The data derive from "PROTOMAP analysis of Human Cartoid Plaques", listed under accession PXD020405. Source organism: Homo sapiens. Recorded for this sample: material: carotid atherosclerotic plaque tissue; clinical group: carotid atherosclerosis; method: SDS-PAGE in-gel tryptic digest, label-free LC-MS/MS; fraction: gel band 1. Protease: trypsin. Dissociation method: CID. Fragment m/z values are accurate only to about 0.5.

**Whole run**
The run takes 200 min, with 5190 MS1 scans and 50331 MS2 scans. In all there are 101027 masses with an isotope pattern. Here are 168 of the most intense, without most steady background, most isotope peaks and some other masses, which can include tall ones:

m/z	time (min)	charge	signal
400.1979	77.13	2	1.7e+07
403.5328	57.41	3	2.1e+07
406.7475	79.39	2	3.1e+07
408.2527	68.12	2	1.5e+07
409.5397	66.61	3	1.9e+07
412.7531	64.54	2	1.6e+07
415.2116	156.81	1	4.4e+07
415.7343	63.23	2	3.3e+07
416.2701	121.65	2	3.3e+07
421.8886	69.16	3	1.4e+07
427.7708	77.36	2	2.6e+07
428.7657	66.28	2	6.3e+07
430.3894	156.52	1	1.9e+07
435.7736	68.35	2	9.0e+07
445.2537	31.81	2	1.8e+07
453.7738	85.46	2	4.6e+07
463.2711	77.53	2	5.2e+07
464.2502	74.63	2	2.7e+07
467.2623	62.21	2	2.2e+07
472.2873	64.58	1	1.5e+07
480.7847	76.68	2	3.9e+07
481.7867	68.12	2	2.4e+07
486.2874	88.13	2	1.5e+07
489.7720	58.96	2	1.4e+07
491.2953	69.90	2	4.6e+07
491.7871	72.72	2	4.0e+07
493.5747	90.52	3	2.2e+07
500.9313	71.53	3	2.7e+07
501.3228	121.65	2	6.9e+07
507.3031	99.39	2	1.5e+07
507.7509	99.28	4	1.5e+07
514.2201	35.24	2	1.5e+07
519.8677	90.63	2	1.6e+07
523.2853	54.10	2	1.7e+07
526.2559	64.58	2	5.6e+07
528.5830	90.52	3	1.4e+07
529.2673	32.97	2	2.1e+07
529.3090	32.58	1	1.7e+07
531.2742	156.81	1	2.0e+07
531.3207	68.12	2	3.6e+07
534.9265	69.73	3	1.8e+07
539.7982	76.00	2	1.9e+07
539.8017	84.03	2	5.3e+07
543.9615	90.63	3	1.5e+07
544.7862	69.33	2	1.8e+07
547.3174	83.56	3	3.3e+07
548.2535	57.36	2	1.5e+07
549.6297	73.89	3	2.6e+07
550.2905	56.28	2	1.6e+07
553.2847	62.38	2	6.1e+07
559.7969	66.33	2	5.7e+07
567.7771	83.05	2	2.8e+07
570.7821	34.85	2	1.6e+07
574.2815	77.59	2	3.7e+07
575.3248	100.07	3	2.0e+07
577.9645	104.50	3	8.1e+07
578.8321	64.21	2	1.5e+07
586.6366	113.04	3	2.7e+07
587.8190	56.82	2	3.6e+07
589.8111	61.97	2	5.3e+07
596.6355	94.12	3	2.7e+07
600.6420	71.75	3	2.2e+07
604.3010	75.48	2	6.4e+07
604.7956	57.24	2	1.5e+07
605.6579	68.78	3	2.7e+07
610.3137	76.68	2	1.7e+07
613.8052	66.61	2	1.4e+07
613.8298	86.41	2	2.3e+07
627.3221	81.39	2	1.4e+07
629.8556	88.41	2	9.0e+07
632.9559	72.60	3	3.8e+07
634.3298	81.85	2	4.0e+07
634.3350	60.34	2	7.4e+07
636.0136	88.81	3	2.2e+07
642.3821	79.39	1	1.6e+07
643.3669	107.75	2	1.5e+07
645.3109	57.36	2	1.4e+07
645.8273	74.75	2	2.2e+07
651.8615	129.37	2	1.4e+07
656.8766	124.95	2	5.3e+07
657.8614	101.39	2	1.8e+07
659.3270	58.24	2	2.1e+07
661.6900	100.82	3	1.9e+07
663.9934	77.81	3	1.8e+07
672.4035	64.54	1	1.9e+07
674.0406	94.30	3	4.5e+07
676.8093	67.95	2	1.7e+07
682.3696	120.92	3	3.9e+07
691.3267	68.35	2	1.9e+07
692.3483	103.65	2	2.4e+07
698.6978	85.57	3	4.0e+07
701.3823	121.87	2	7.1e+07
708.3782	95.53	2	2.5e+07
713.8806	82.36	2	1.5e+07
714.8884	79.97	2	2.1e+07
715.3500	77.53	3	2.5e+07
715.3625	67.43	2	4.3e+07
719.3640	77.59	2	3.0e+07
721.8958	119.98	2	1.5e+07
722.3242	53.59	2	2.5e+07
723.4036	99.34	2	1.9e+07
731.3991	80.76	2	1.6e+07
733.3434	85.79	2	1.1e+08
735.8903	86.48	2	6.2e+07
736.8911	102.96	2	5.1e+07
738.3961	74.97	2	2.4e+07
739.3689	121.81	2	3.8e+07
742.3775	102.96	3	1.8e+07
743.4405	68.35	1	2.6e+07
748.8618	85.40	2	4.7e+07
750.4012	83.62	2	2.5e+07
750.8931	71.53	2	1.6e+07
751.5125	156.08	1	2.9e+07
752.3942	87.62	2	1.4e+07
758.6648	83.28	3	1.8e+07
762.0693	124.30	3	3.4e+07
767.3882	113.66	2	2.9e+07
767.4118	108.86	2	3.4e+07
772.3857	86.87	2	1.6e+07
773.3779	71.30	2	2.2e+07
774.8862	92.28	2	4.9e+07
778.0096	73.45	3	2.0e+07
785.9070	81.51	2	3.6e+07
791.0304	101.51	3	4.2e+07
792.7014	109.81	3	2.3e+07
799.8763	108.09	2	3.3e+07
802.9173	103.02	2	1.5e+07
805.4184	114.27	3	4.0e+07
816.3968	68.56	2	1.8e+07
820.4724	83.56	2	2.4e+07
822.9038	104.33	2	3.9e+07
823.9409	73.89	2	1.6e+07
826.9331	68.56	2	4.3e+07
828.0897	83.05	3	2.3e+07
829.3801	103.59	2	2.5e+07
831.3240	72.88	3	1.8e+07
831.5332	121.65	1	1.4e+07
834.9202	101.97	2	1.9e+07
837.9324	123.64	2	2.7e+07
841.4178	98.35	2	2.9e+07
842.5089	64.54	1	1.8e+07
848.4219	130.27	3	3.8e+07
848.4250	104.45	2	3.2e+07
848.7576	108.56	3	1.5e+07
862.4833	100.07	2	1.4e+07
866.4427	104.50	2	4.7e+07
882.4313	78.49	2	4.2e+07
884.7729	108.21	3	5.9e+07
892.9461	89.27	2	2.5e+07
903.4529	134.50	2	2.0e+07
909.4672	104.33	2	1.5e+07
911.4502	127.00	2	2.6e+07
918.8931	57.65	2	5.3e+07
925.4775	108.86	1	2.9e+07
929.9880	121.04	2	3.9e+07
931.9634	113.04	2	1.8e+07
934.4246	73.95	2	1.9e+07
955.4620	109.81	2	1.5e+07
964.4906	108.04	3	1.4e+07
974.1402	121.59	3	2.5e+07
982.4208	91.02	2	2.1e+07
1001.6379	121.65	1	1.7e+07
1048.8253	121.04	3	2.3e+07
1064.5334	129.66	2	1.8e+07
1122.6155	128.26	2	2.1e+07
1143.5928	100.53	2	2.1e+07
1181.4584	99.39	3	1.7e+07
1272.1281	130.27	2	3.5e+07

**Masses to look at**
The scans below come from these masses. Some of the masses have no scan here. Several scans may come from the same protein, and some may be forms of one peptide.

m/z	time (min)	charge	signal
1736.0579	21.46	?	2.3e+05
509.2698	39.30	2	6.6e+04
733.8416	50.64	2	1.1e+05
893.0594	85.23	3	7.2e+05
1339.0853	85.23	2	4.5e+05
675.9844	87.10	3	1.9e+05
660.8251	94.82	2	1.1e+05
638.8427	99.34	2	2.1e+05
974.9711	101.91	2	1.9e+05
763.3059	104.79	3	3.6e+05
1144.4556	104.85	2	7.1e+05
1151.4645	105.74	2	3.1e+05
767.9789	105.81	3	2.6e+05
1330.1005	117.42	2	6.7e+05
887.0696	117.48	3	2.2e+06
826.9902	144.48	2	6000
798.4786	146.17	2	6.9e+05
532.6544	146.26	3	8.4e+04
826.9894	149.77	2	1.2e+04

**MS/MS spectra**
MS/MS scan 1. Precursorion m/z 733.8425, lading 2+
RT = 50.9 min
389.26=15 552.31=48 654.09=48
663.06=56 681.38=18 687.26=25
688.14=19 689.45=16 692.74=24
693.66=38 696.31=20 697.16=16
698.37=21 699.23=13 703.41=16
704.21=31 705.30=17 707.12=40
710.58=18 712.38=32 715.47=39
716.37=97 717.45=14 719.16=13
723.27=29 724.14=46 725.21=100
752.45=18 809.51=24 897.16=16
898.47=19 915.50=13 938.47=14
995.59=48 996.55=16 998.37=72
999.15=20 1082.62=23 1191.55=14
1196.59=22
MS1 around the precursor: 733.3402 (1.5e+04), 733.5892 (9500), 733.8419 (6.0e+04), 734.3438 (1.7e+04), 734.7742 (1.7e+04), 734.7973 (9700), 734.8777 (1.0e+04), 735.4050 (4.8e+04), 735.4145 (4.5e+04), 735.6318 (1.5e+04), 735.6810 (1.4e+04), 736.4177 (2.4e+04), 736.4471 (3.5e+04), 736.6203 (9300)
ID: AAQNSGE[Carbamidomethyl]AEYIEK
Estimated confidence: 0.90
Assignments:
389.26  y3
552.31  y4
663.06  y11++
681.38  y5
698.37  b7-NH3 or y12++
715.47  b7
725.21  p-H2O++
752.45  y6
898.47  b9-NH3
915.50  b9
938.47  y7
995.59  y8
996.55  y8 isotope
1082.62  y9
1191.55  b11
1196.59  y10

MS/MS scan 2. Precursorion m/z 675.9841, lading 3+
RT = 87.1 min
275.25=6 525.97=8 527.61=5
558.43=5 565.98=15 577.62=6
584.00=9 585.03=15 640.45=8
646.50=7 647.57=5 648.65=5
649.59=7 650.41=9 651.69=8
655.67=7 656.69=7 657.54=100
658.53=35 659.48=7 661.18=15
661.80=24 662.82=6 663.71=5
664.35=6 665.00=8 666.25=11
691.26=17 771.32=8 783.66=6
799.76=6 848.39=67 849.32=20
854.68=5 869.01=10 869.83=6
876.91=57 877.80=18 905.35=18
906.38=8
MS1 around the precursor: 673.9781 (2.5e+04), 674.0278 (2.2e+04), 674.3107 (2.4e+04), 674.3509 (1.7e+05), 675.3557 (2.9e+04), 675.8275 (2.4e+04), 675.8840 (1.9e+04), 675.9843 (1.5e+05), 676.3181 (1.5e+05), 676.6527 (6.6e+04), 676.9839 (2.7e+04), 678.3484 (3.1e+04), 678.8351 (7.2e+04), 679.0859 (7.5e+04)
ID: [Carbamidomethyl]-C[Carbamidomethyl]GGPGC[Carbamidomethyl]GGLVTVAHNAWQK
Estimated confidence: 0.75
Assignments:
565.98  y16+++
691.26  y13++ or b14++
771.32  y14++
848.39  y16++
905.35  y18++

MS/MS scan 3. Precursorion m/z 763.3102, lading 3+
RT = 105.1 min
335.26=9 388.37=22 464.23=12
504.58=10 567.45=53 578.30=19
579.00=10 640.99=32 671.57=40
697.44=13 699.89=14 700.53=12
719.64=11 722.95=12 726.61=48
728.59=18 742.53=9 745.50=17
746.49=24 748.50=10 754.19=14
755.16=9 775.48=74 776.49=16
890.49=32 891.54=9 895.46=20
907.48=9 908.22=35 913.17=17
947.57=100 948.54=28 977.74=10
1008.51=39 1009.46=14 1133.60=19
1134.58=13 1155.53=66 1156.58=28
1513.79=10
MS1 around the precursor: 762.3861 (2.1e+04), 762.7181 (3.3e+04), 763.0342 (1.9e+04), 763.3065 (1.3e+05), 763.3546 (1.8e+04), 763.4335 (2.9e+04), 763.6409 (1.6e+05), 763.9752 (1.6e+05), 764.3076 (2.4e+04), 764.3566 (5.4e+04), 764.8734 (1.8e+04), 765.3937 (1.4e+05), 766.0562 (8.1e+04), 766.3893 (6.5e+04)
ID: TC[Carbamidomethyl]SEC[Carbamidomethyl]QELFWGDPDVEC[Carbamidomethyl]R
Estimated confidence: 0.90
Assignments:
335.26  y2
388.37  y6++
464.23  y3
567.45  y9++
578.30  b9++
640.99  y10++
671.57  b10++
697.44  y11++
699.89  b11++
748.50  b12-H2O++ or b6-H2O
775.48  y6
776.49  y6 isotope
890.49  y7
891.54  y7 isotope
895.46  b7
913.17  b15++
947.57  y8
948.54  y8 isotope
977.74  b16++
1008.51  b8
1009.46  b8 isotope
1133.60  y9
1134.58  y9 isotope
1155.53  b9
1156.58  b9 isotope
1513.79  b12

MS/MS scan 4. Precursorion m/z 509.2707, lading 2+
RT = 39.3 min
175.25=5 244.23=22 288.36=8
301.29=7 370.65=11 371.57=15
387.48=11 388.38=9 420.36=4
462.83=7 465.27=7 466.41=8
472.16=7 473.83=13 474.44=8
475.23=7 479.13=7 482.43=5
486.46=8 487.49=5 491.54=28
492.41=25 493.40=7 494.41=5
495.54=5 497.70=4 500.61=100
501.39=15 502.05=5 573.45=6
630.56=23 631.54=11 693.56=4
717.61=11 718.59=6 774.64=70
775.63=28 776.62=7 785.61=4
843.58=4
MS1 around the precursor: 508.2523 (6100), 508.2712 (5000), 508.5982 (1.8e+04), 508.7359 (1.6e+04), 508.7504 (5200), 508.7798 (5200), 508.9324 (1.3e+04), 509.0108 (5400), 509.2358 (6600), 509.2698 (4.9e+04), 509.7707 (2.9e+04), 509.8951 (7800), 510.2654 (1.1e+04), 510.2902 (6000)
ID: RGSSGAGGRGR
Estimated confidence: 0.95
Assignments:
175.25  y1
301.29  b3
388.38  b4 or y3
500.61  p-H2O++
630.56  y7
631.54  y7 isotope
717.61  y8
718.59  y8 isotope

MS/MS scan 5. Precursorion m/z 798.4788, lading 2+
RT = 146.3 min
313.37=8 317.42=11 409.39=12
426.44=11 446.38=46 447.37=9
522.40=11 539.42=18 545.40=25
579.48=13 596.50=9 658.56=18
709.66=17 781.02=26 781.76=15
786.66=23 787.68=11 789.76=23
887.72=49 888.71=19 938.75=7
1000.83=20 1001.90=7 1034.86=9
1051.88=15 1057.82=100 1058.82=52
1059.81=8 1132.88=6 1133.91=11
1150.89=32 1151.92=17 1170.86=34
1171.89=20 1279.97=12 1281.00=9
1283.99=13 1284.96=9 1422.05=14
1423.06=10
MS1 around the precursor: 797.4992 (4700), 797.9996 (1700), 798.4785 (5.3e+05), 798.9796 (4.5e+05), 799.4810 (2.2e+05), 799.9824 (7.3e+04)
ID: QALLLGLTQLVEAAR
Estimated confidence: 0.99
Assignments:
313.37  b3
317.42  y3
409.39  b4-NH3
426.44  b4
446.38  y4
447.37  y4 isotope
522.40  b5-NH3
539.42  b5
545.40  y5
579.48  b6-NH3
596.50  b6
658.56  y6
709.66  b7
786.66  y7
787.68  y7 isotope
789.76  p-H2O++
887.72  y8
888.71  y8 isotope
938.75  b9
1000.83  y9
1001.90  y9 isotope
1034.86  b10-NH3
1051.88  b10
1057.82  y10
1058.82  y10 isotope
1132.88  b11-H2O
1133.91  b11-NH3
1150.89  b11
1151.92  b11 isotope
1170.86  y11
1171.89  y11 isotope
1279.97  b12
1281.00  b12 isotope
1283.99  y12
1284.96  y12 isotope
1422.05  b14
1423.06  b14 isotope

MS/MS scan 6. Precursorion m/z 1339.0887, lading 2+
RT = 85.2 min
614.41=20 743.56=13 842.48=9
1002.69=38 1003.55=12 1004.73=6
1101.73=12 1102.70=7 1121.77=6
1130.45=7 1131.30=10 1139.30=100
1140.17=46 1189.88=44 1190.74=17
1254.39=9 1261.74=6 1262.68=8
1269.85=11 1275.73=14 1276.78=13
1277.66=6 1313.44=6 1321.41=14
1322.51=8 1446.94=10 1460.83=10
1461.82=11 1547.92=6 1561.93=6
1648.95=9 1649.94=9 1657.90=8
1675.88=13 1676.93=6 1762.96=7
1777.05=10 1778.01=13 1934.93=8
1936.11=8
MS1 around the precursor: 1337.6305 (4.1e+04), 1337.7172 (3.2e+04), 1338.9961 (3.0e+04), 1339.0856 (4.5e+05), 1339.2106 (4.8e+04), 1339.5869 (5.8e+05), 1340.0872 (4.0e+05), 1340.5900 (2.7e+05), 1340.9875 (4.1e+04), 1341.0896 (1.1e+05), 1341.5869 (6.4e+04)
ID: GIETPQC[Carbamidomethyl]DQSTGQC[Propionamide]VC[Carbamidomethyl]VEGVEGPR
Estimated confidence: 0.90
Assignments:
614.41  y6
743.56  y7
842.48  y8
1002.69  y9
1003.55  y9 isotope
1101.73  y10
1102.70  y10 isotope
1139.30  y20++
1189.88  y21++
1254.39  y22++
1275.73  y11
1276.78  y11 isotope
1460.83  y13
1461.82  y13 isotope
1561.93  y14
1648.95  y15
1649.94  y15 isotope
1657.90  b15-H2O
1675.88  b15
1676.93  b15 isotope
1777.05  y16
1778.01  y16 isotope
1934.93  b17
1936.11  b17 isotope

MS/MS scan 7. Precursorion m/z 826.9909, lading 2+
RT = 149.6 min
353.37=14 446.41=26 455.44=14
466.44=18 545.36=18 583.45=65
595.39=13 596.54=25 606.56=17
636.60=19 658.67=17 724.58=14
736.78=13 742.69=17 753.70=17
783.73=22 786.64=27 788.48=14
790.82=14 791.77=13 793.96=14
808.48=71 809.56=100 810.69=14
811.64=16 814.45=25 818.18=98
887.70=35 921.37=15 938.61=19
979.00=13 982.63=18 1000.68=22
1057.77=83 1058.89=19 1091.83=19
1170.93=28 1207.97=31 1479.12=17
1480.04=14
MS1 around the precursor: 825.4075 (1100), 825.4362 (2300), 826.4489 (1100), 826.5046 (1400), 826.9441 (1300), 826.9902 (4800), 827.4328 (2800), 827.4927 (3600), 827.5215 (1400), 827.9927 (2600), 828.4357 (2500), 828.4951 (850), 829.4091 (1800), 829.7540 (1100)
Against scan 5, the neutral mass is about 57.02 Da heavier. The peaks in common include that scan's y4, y5, y6, y7, y8, y9, y10 and y11. Shifted by that mass: that scan's b5 to 596.54, b11 to 1207.97, b14 to 1479.12.
ID: [Carbamidomethyl]-QALLLGLTQLVEAAR
Estimated confidence: 0.60
Assignments:
353.37  b3-NH3
446.41  y4
455.44  a4
466.44  b4-NH3
545.36  y5
596.54  b5
636.60  b6-NH3
658.67  y6
786.64  y7
818.18  p-H2O++
887.70  y8
1000.68  y9
1057.77  y10
1058.89  y10 isotope
1091.83  b10-NH3
1170.93  y11
1207.97  b11
1479.12  b14
1480.04  b14 isotope

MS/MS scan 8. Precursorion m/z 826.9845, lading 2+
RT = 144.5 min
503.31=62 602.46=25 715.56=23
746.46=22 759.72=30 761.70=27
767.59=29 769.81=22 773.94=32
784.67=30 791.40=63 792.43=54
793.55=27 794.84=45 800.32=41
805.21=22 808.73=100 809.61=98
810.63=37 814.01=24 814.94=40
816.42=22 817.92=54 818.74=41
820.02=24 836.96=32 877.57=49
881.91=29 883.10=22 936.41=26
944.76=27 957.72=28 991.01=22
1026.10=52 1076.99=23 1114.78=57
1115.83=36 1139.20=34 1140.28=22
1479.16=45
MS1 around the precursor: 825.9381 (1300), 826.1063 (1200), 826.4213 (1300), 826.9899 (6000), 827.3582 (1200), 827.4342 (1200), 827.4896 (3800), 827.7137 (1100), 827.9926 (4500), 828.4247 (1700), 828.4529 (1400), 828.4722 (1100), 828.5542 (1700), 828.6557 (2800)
Against scan 5, this peptide measures about 57.01 Da heavier. Moved by the same mass: scan 5's b14 to 1479.16, y4 to 503.31, y5 to 602.46, y6 to 715.56, y8 to 944.76.
ID: QALLLGLTQLVE[Carbamidomethyl]AAR
Estimated confidence: 0.70
Assignments:
503.31  y4
602.46  y5
715.56  y6
817.92  p-H2O++
944.76  y8
1114.78  y10
1115.83  y10 isotope
1479.16  b14

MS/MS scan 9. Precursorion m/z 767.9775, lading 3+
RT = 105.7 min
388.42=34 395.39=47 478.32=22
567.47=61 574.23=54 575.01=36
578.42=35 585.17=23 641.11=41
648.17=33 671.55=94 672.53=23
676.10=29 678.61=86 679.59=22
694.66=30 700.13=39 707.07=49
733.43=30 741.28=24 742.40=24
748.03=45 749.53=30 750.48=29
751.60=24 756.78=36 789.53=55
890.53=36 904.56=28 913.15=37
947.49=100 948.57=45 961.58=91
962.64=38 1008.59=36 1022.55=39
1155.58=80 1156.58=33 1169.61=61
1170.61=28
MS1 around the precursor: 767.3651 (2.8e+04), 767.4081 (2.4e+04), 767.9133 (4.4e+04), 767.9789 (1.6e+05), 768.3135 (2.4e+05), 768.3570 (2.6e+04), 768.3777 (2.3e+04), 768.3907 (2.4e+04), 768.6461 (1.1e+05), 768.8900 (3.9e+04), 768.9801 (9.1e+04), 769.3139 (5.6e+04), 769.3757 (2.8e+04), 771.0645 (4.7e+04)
ID: TC[Carbamidomethyl]SEC[Carbamidomethyl]QELFWGDPDVE[Methyl]C[Carbamidomethyl]R
Estimated confidence: 0.30
Close rivals: TC[Carbamidomethyl]SEC[Carbamidomethyl]QELFWGDPD[Methyl]VEC[Carbamidomethyl]R (0.05)
Assignments for the first candidate:
478.32  y3 or b4
574.23  y9++
578.42  b9++
648.17  y10++
671.55  b10++
700.13  b11++
789.53  y6
904.56  y7
913.15  y14++ or b15++
961.58  y8
962.64  y8 isotope
1008.59  b8
1155.58  b9
1156.58  b9 isotope

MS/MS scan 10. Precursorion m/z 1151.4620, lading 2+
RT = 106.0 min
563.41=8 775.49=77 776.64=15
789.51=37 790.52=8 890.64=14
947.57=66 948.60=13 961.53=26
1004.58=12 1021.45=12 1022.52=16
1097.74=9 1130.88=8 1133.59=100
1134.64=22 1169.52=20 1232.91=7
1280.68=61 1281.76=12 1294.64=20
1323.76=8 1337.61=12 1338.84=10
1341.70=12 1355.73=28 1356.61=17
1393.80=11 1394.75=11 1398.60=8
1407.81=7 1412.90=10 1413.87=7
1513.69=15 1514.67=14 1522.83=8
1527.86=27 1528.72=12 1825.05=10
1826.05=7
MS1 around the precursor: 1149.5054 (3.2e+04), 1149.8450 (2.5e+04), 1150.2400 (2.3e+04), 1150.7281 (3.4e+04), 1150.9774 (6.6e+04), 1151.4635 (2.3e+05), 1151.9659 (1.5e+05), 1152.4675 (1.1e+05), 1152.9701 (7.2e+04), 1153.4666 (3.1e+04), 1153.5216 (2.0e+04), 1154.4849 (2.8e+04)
Against scan 3, this peptide measures about 14.00 Da heavier. Recurring here: scan 3's y6, y7, y8 and y9. Shifted by that mass: that scan's b8 to 1022.52, b9 to 1169.52, b12 to 1527.86.
ID: TC[Carbamidomethyl]SEC[Propionamide]QELFWGDPDVEC[Carbamidomethyl]R
Estimated confidence: 0.70
Assignments:
563.41  y4
775.49  y6
776.64  y6 isotope
890.64  y7
947.57  y8
948.60  y8 isotope
1004.58  b8-H2O
1022.52  b8
1133.59  y9
1134.64  y9 isotope
1169.52  b9
1280.68  y10
1281.76  y10 isotope
1337.61  b10-H2O
1355.73  b10
1356.61  b10 isotope
1393.80  y11
1394.75  b11-H2O
1522.83  y12
1527.86  b12
1528.72  b12 isotope
1825.05  y14
1826.05  y14 isotope

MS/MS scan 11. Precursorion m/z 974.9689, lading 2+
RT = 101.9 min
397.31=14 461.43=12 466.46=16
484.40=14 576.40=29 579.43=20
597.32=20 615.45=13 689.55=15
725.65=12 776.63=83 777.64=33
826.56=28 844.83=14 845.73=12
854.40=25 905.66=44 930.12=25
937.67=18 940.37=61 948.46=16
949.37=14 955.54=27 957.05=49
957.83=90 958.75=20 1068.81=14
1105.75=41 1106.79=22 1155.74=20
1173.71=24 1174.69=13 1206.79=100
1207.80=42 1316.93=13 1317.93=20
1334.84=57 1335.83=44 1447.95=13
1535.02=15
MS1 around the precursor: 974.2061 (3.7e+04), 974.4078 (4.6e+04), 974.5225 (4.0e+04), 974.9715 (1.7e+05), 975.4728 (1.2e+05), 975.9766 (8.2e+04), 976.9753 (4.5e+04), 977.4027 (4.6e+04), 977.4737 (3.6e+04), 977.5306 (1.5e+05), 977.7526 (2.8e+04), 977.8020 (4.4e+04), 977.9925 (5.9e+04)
ID: ELD[Carbamidomethyl]SLQTEAESLDNTVK
Estimated confidence: 0.45
Close rivals: E[Carbamidomethyl]LDSLQTEAESLDNTVK (0.20); [Carbamidomethyl]-ELDSLQTEAESLDNTVK (0.10)
Assignments for the first candidate:
397.31  b3-H2O
461.43  y4
484.40  b4-H2O
576.40  y5
597.32  b5-H2O
615.45  b5
689.55  y6
725.65  b6-H2O
776.63  y7
777.64  y7 isotope
826.56  b7-H2O
854.40  y15++
905.66  y8
955.54  b8-H2O
1105.75  y10
1106.79  y10 isotope
1155.74  b10-H2O
1173.71  b10
1174.69  b10 isotope
1206.79  y11
1207.80  y11 isotope
1334.84  y12
1335.83  y12 isotope
1447.95  y13
1535.02  y14

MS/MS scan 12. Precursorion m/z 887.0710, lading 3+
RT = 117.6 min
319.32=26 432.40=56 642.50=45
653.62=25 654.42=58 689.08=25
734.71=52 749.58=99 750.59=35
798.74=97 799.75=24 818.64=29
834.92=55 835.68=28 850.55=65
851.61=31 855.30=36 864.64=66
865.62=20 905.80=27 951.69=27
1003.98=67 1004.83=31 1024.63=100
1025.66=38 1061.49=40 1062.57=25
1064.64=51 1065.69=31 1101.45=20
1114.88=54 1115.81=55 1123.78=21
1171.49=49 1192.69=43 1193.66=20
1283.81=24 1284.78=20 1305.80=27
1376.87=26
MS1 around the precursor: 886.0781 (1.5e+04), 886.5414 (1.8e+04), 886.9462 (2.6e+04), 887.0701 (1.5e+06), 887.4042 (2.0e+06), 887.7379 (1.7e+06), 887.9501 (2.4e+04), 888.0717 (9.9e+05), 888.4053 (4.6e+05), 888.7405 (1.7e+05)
ID: SC[Carbamidomethyl]YQDPVTLQLAC[Carbamidomethyl]VC[Carbamidomethyl]DPGYIGSR
Estimated confidence: 0.99
Assignments:
319.32  y3
432.40  y4
642.50  y11++
653.62  b11++
654.42  b5
689.08  b12++
734.71  y13++
749.58  y7
750.59  y7 isotope
798.74  y14++
818.64  b14++
850.55  b7
851.61  b7 isotope
855.30  y15++
864.64  y8
865.62  y8 isotope
905.80  y16++
951.69  b8
1003.98  y18++
1024.63  y9
1025.66  y9 isotope
1061.49  y19++
1064.64  b9
1065.69  b9 isotope
1114.88  b19++
1123.78  y10
1171.49  b20++
1192.69  b10
1193.66  b10 isotope
1283.81  y11
1284.78  y11 isotope
1305.80  b11
1376.87  b12

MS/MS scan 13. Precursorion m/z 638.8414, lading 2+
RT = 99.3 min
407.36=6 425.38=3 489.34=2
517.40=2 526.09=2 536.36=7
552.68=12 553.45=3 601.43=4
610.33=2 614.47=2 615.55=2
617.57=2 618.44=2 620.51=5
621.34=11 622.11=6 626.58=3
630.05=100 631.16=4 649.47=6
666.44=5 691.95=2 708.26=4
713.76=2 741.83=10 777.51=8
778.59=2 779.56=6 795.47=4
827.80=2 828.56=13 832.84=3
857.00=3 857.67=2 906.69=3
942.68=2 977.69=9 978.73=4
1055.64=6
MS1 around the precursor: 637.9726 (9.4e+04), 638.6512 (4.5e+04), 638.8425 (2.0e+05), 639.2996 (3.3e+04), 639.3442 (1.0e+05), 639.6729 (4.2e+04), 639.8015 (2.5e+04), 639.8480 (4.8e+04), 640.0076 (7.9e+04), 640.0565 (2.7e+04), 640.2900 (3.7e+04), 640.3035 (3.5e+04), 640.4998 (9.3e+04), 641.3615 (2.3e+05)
ID: [Carbamidomethyl]-ELAEQLEFIK
Estimated confidence: 0.40
Close rivals: E[Carbamidomethyl]LAEQLEFIK (0.30)
Assignments for the first candidate:
407.36  y3
489.34  y8++
536.36  y4
610.33  b5-H2O
630.05  p-H2O++
649.47  y5
777.51  y6
778.59  y6 isotope
906.69  y7
977.69  y8
978.73  y8 isotope

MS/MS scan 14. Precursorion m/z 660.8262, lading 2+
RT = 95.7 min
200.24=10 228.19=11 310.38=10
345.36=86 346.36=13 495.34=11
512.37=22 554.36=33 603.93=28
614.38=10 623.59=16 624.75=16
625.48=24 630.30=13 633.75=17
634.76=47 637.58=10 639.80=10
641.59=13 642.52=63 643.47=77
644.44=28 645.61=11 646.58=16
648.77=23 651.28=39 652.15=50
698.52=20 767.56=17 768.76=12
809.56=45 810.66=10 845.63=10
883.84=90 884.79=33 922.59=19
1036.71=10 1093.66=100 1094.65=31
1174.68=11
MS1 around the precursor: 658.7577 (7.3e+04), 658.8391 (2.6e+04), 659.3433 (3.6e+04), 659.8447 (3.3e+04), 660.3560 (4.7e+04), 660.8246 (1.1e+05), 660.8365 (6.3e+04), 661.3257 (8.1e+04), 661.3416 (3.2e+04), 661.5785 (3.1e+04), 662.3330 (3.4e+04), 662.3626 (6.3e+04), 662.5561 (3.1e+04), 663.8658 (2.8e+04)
ID: NIGNLFE[Carbamidomethyl]EAEK
Estimated confidence: 0.45
Close rivals: NIGNLFEE[Carbamidomethyl]AEK (0.15); NIGNLFEEAE[Carbamidomethyl]K (0.15)
Assignments for the first candidate:
200.24  a2
228.19  b2
495.34  b5-NH3
512.37  b5
603.93  y10++
641.59  b6-H2O
652.15  p-H2O++
809.56  y6
810.66  y6 isotope
845.63  b7
922.59  y7
1036.71  y8
1093.66  y9
1094.65  y9 isotope
1174.68  b10

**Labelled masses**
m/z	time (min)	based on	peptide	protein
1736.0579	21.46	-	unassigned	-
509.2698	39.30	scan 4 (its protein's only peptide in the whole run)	RGSSGAGGRGR	H2AB1 (or a close relative) (rests on one peptide)
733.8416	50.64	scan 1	AAQNSGE[Carbamidomethyl]AEYIEK	LAMB1
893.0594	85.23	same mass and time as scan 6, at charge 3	GIETPQC[Carbamidomethyl]DQSTGQC[Propionamide]VC[Carbamidomethyl]VEGVEGPR	LAMB1
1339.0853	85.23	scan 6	GIETPQC[Carbamidomethyl]DQSTGQC[Propionamide]VC[Carbamidomethyl]VEGVEGPR	LAMB1
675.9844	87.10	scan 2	[Carbamidomethyl]-C[Carbamidomethyl]GGPGC[Carbamidomethyl]GGLVTVAHNAWQK (uncertain)	LAMB1, if the peptide is right
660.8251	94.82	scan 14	NIGNLFE[Carbamidomethyl]EAEK (only a guess)	LAMB1, if the peptide is right
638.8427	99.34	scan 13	[Carbamidomethyl]-ELAEQLEFIK (only a guess)	LAMB1, if the peptide is right
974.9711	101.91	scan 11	ELD[Carbamidomethyl]SLQTEAESLDNTVK (only a guess)	LAMB1, if the peptide is right
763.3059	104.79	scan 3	TC[Carbamidomethyl]SEC[Carbamidomethyl]QELFWGDPDVEC[Carbamidomethyl]R	LAMB1
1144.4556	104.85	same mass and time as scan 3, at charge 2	TC[Carbamidomethyl]SEC[Carbamidomethyl]QELFWGDPDVEC[Carbamidomethyl]R	LAMB1
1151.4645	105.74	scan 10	TC[Carbamidomethyl]SEC[Propionamide]QELFWGDPDVEC[Carbamidomethyl]R (uncertain)	LAMB1, if the peptide is right
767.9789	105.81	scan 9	TC[Carbamidomethyl]SEC[Carbamidomethyl]QELFWGDPDVE[Methyl]C[Carbamidomethyl]R (only a guess)	LAMB1, if the peptide is right
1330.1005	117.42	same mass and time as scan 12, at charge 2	SC[Carbamidomethyl]YQDPVTLQLAC[Carbamidomethyl]VC[Carbamidomethyl]DPGYIGSR	LAMB1
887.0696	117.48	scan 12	SC[Carbamidomethyl]YQDPVTLQLAC[Carbamidomethyl]VC[Carbamidomethyl]DPGYIGSR	LAMB1
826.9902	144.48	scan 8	QALLLGLTQLVE[Carbamidomethyl]AAR (uncertain)	SSC5D, if the peptide is right
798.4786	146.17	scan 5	QALLLGLTQLVEAAR	SSC5D
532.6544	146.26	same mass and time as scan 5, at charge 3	QALLLGLTQLVEAAR	SSC5D
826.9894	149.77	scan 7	[Carbamidomethyl]-QALLLGLTQLVEAAR (uncertain)	SSC5D, if the peptide is right

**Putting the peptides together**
- Scans 1, 3, 6 and 12: 4 peptides of Laminin subunit beta-1 (LAMB1, P07942). These scans cover residues 932-954, 1113-1130, 1138-1161 and 1662-1674 of its 1786 residues. Scans 2, 9, 10, 11, 13 and 14 may belong here too.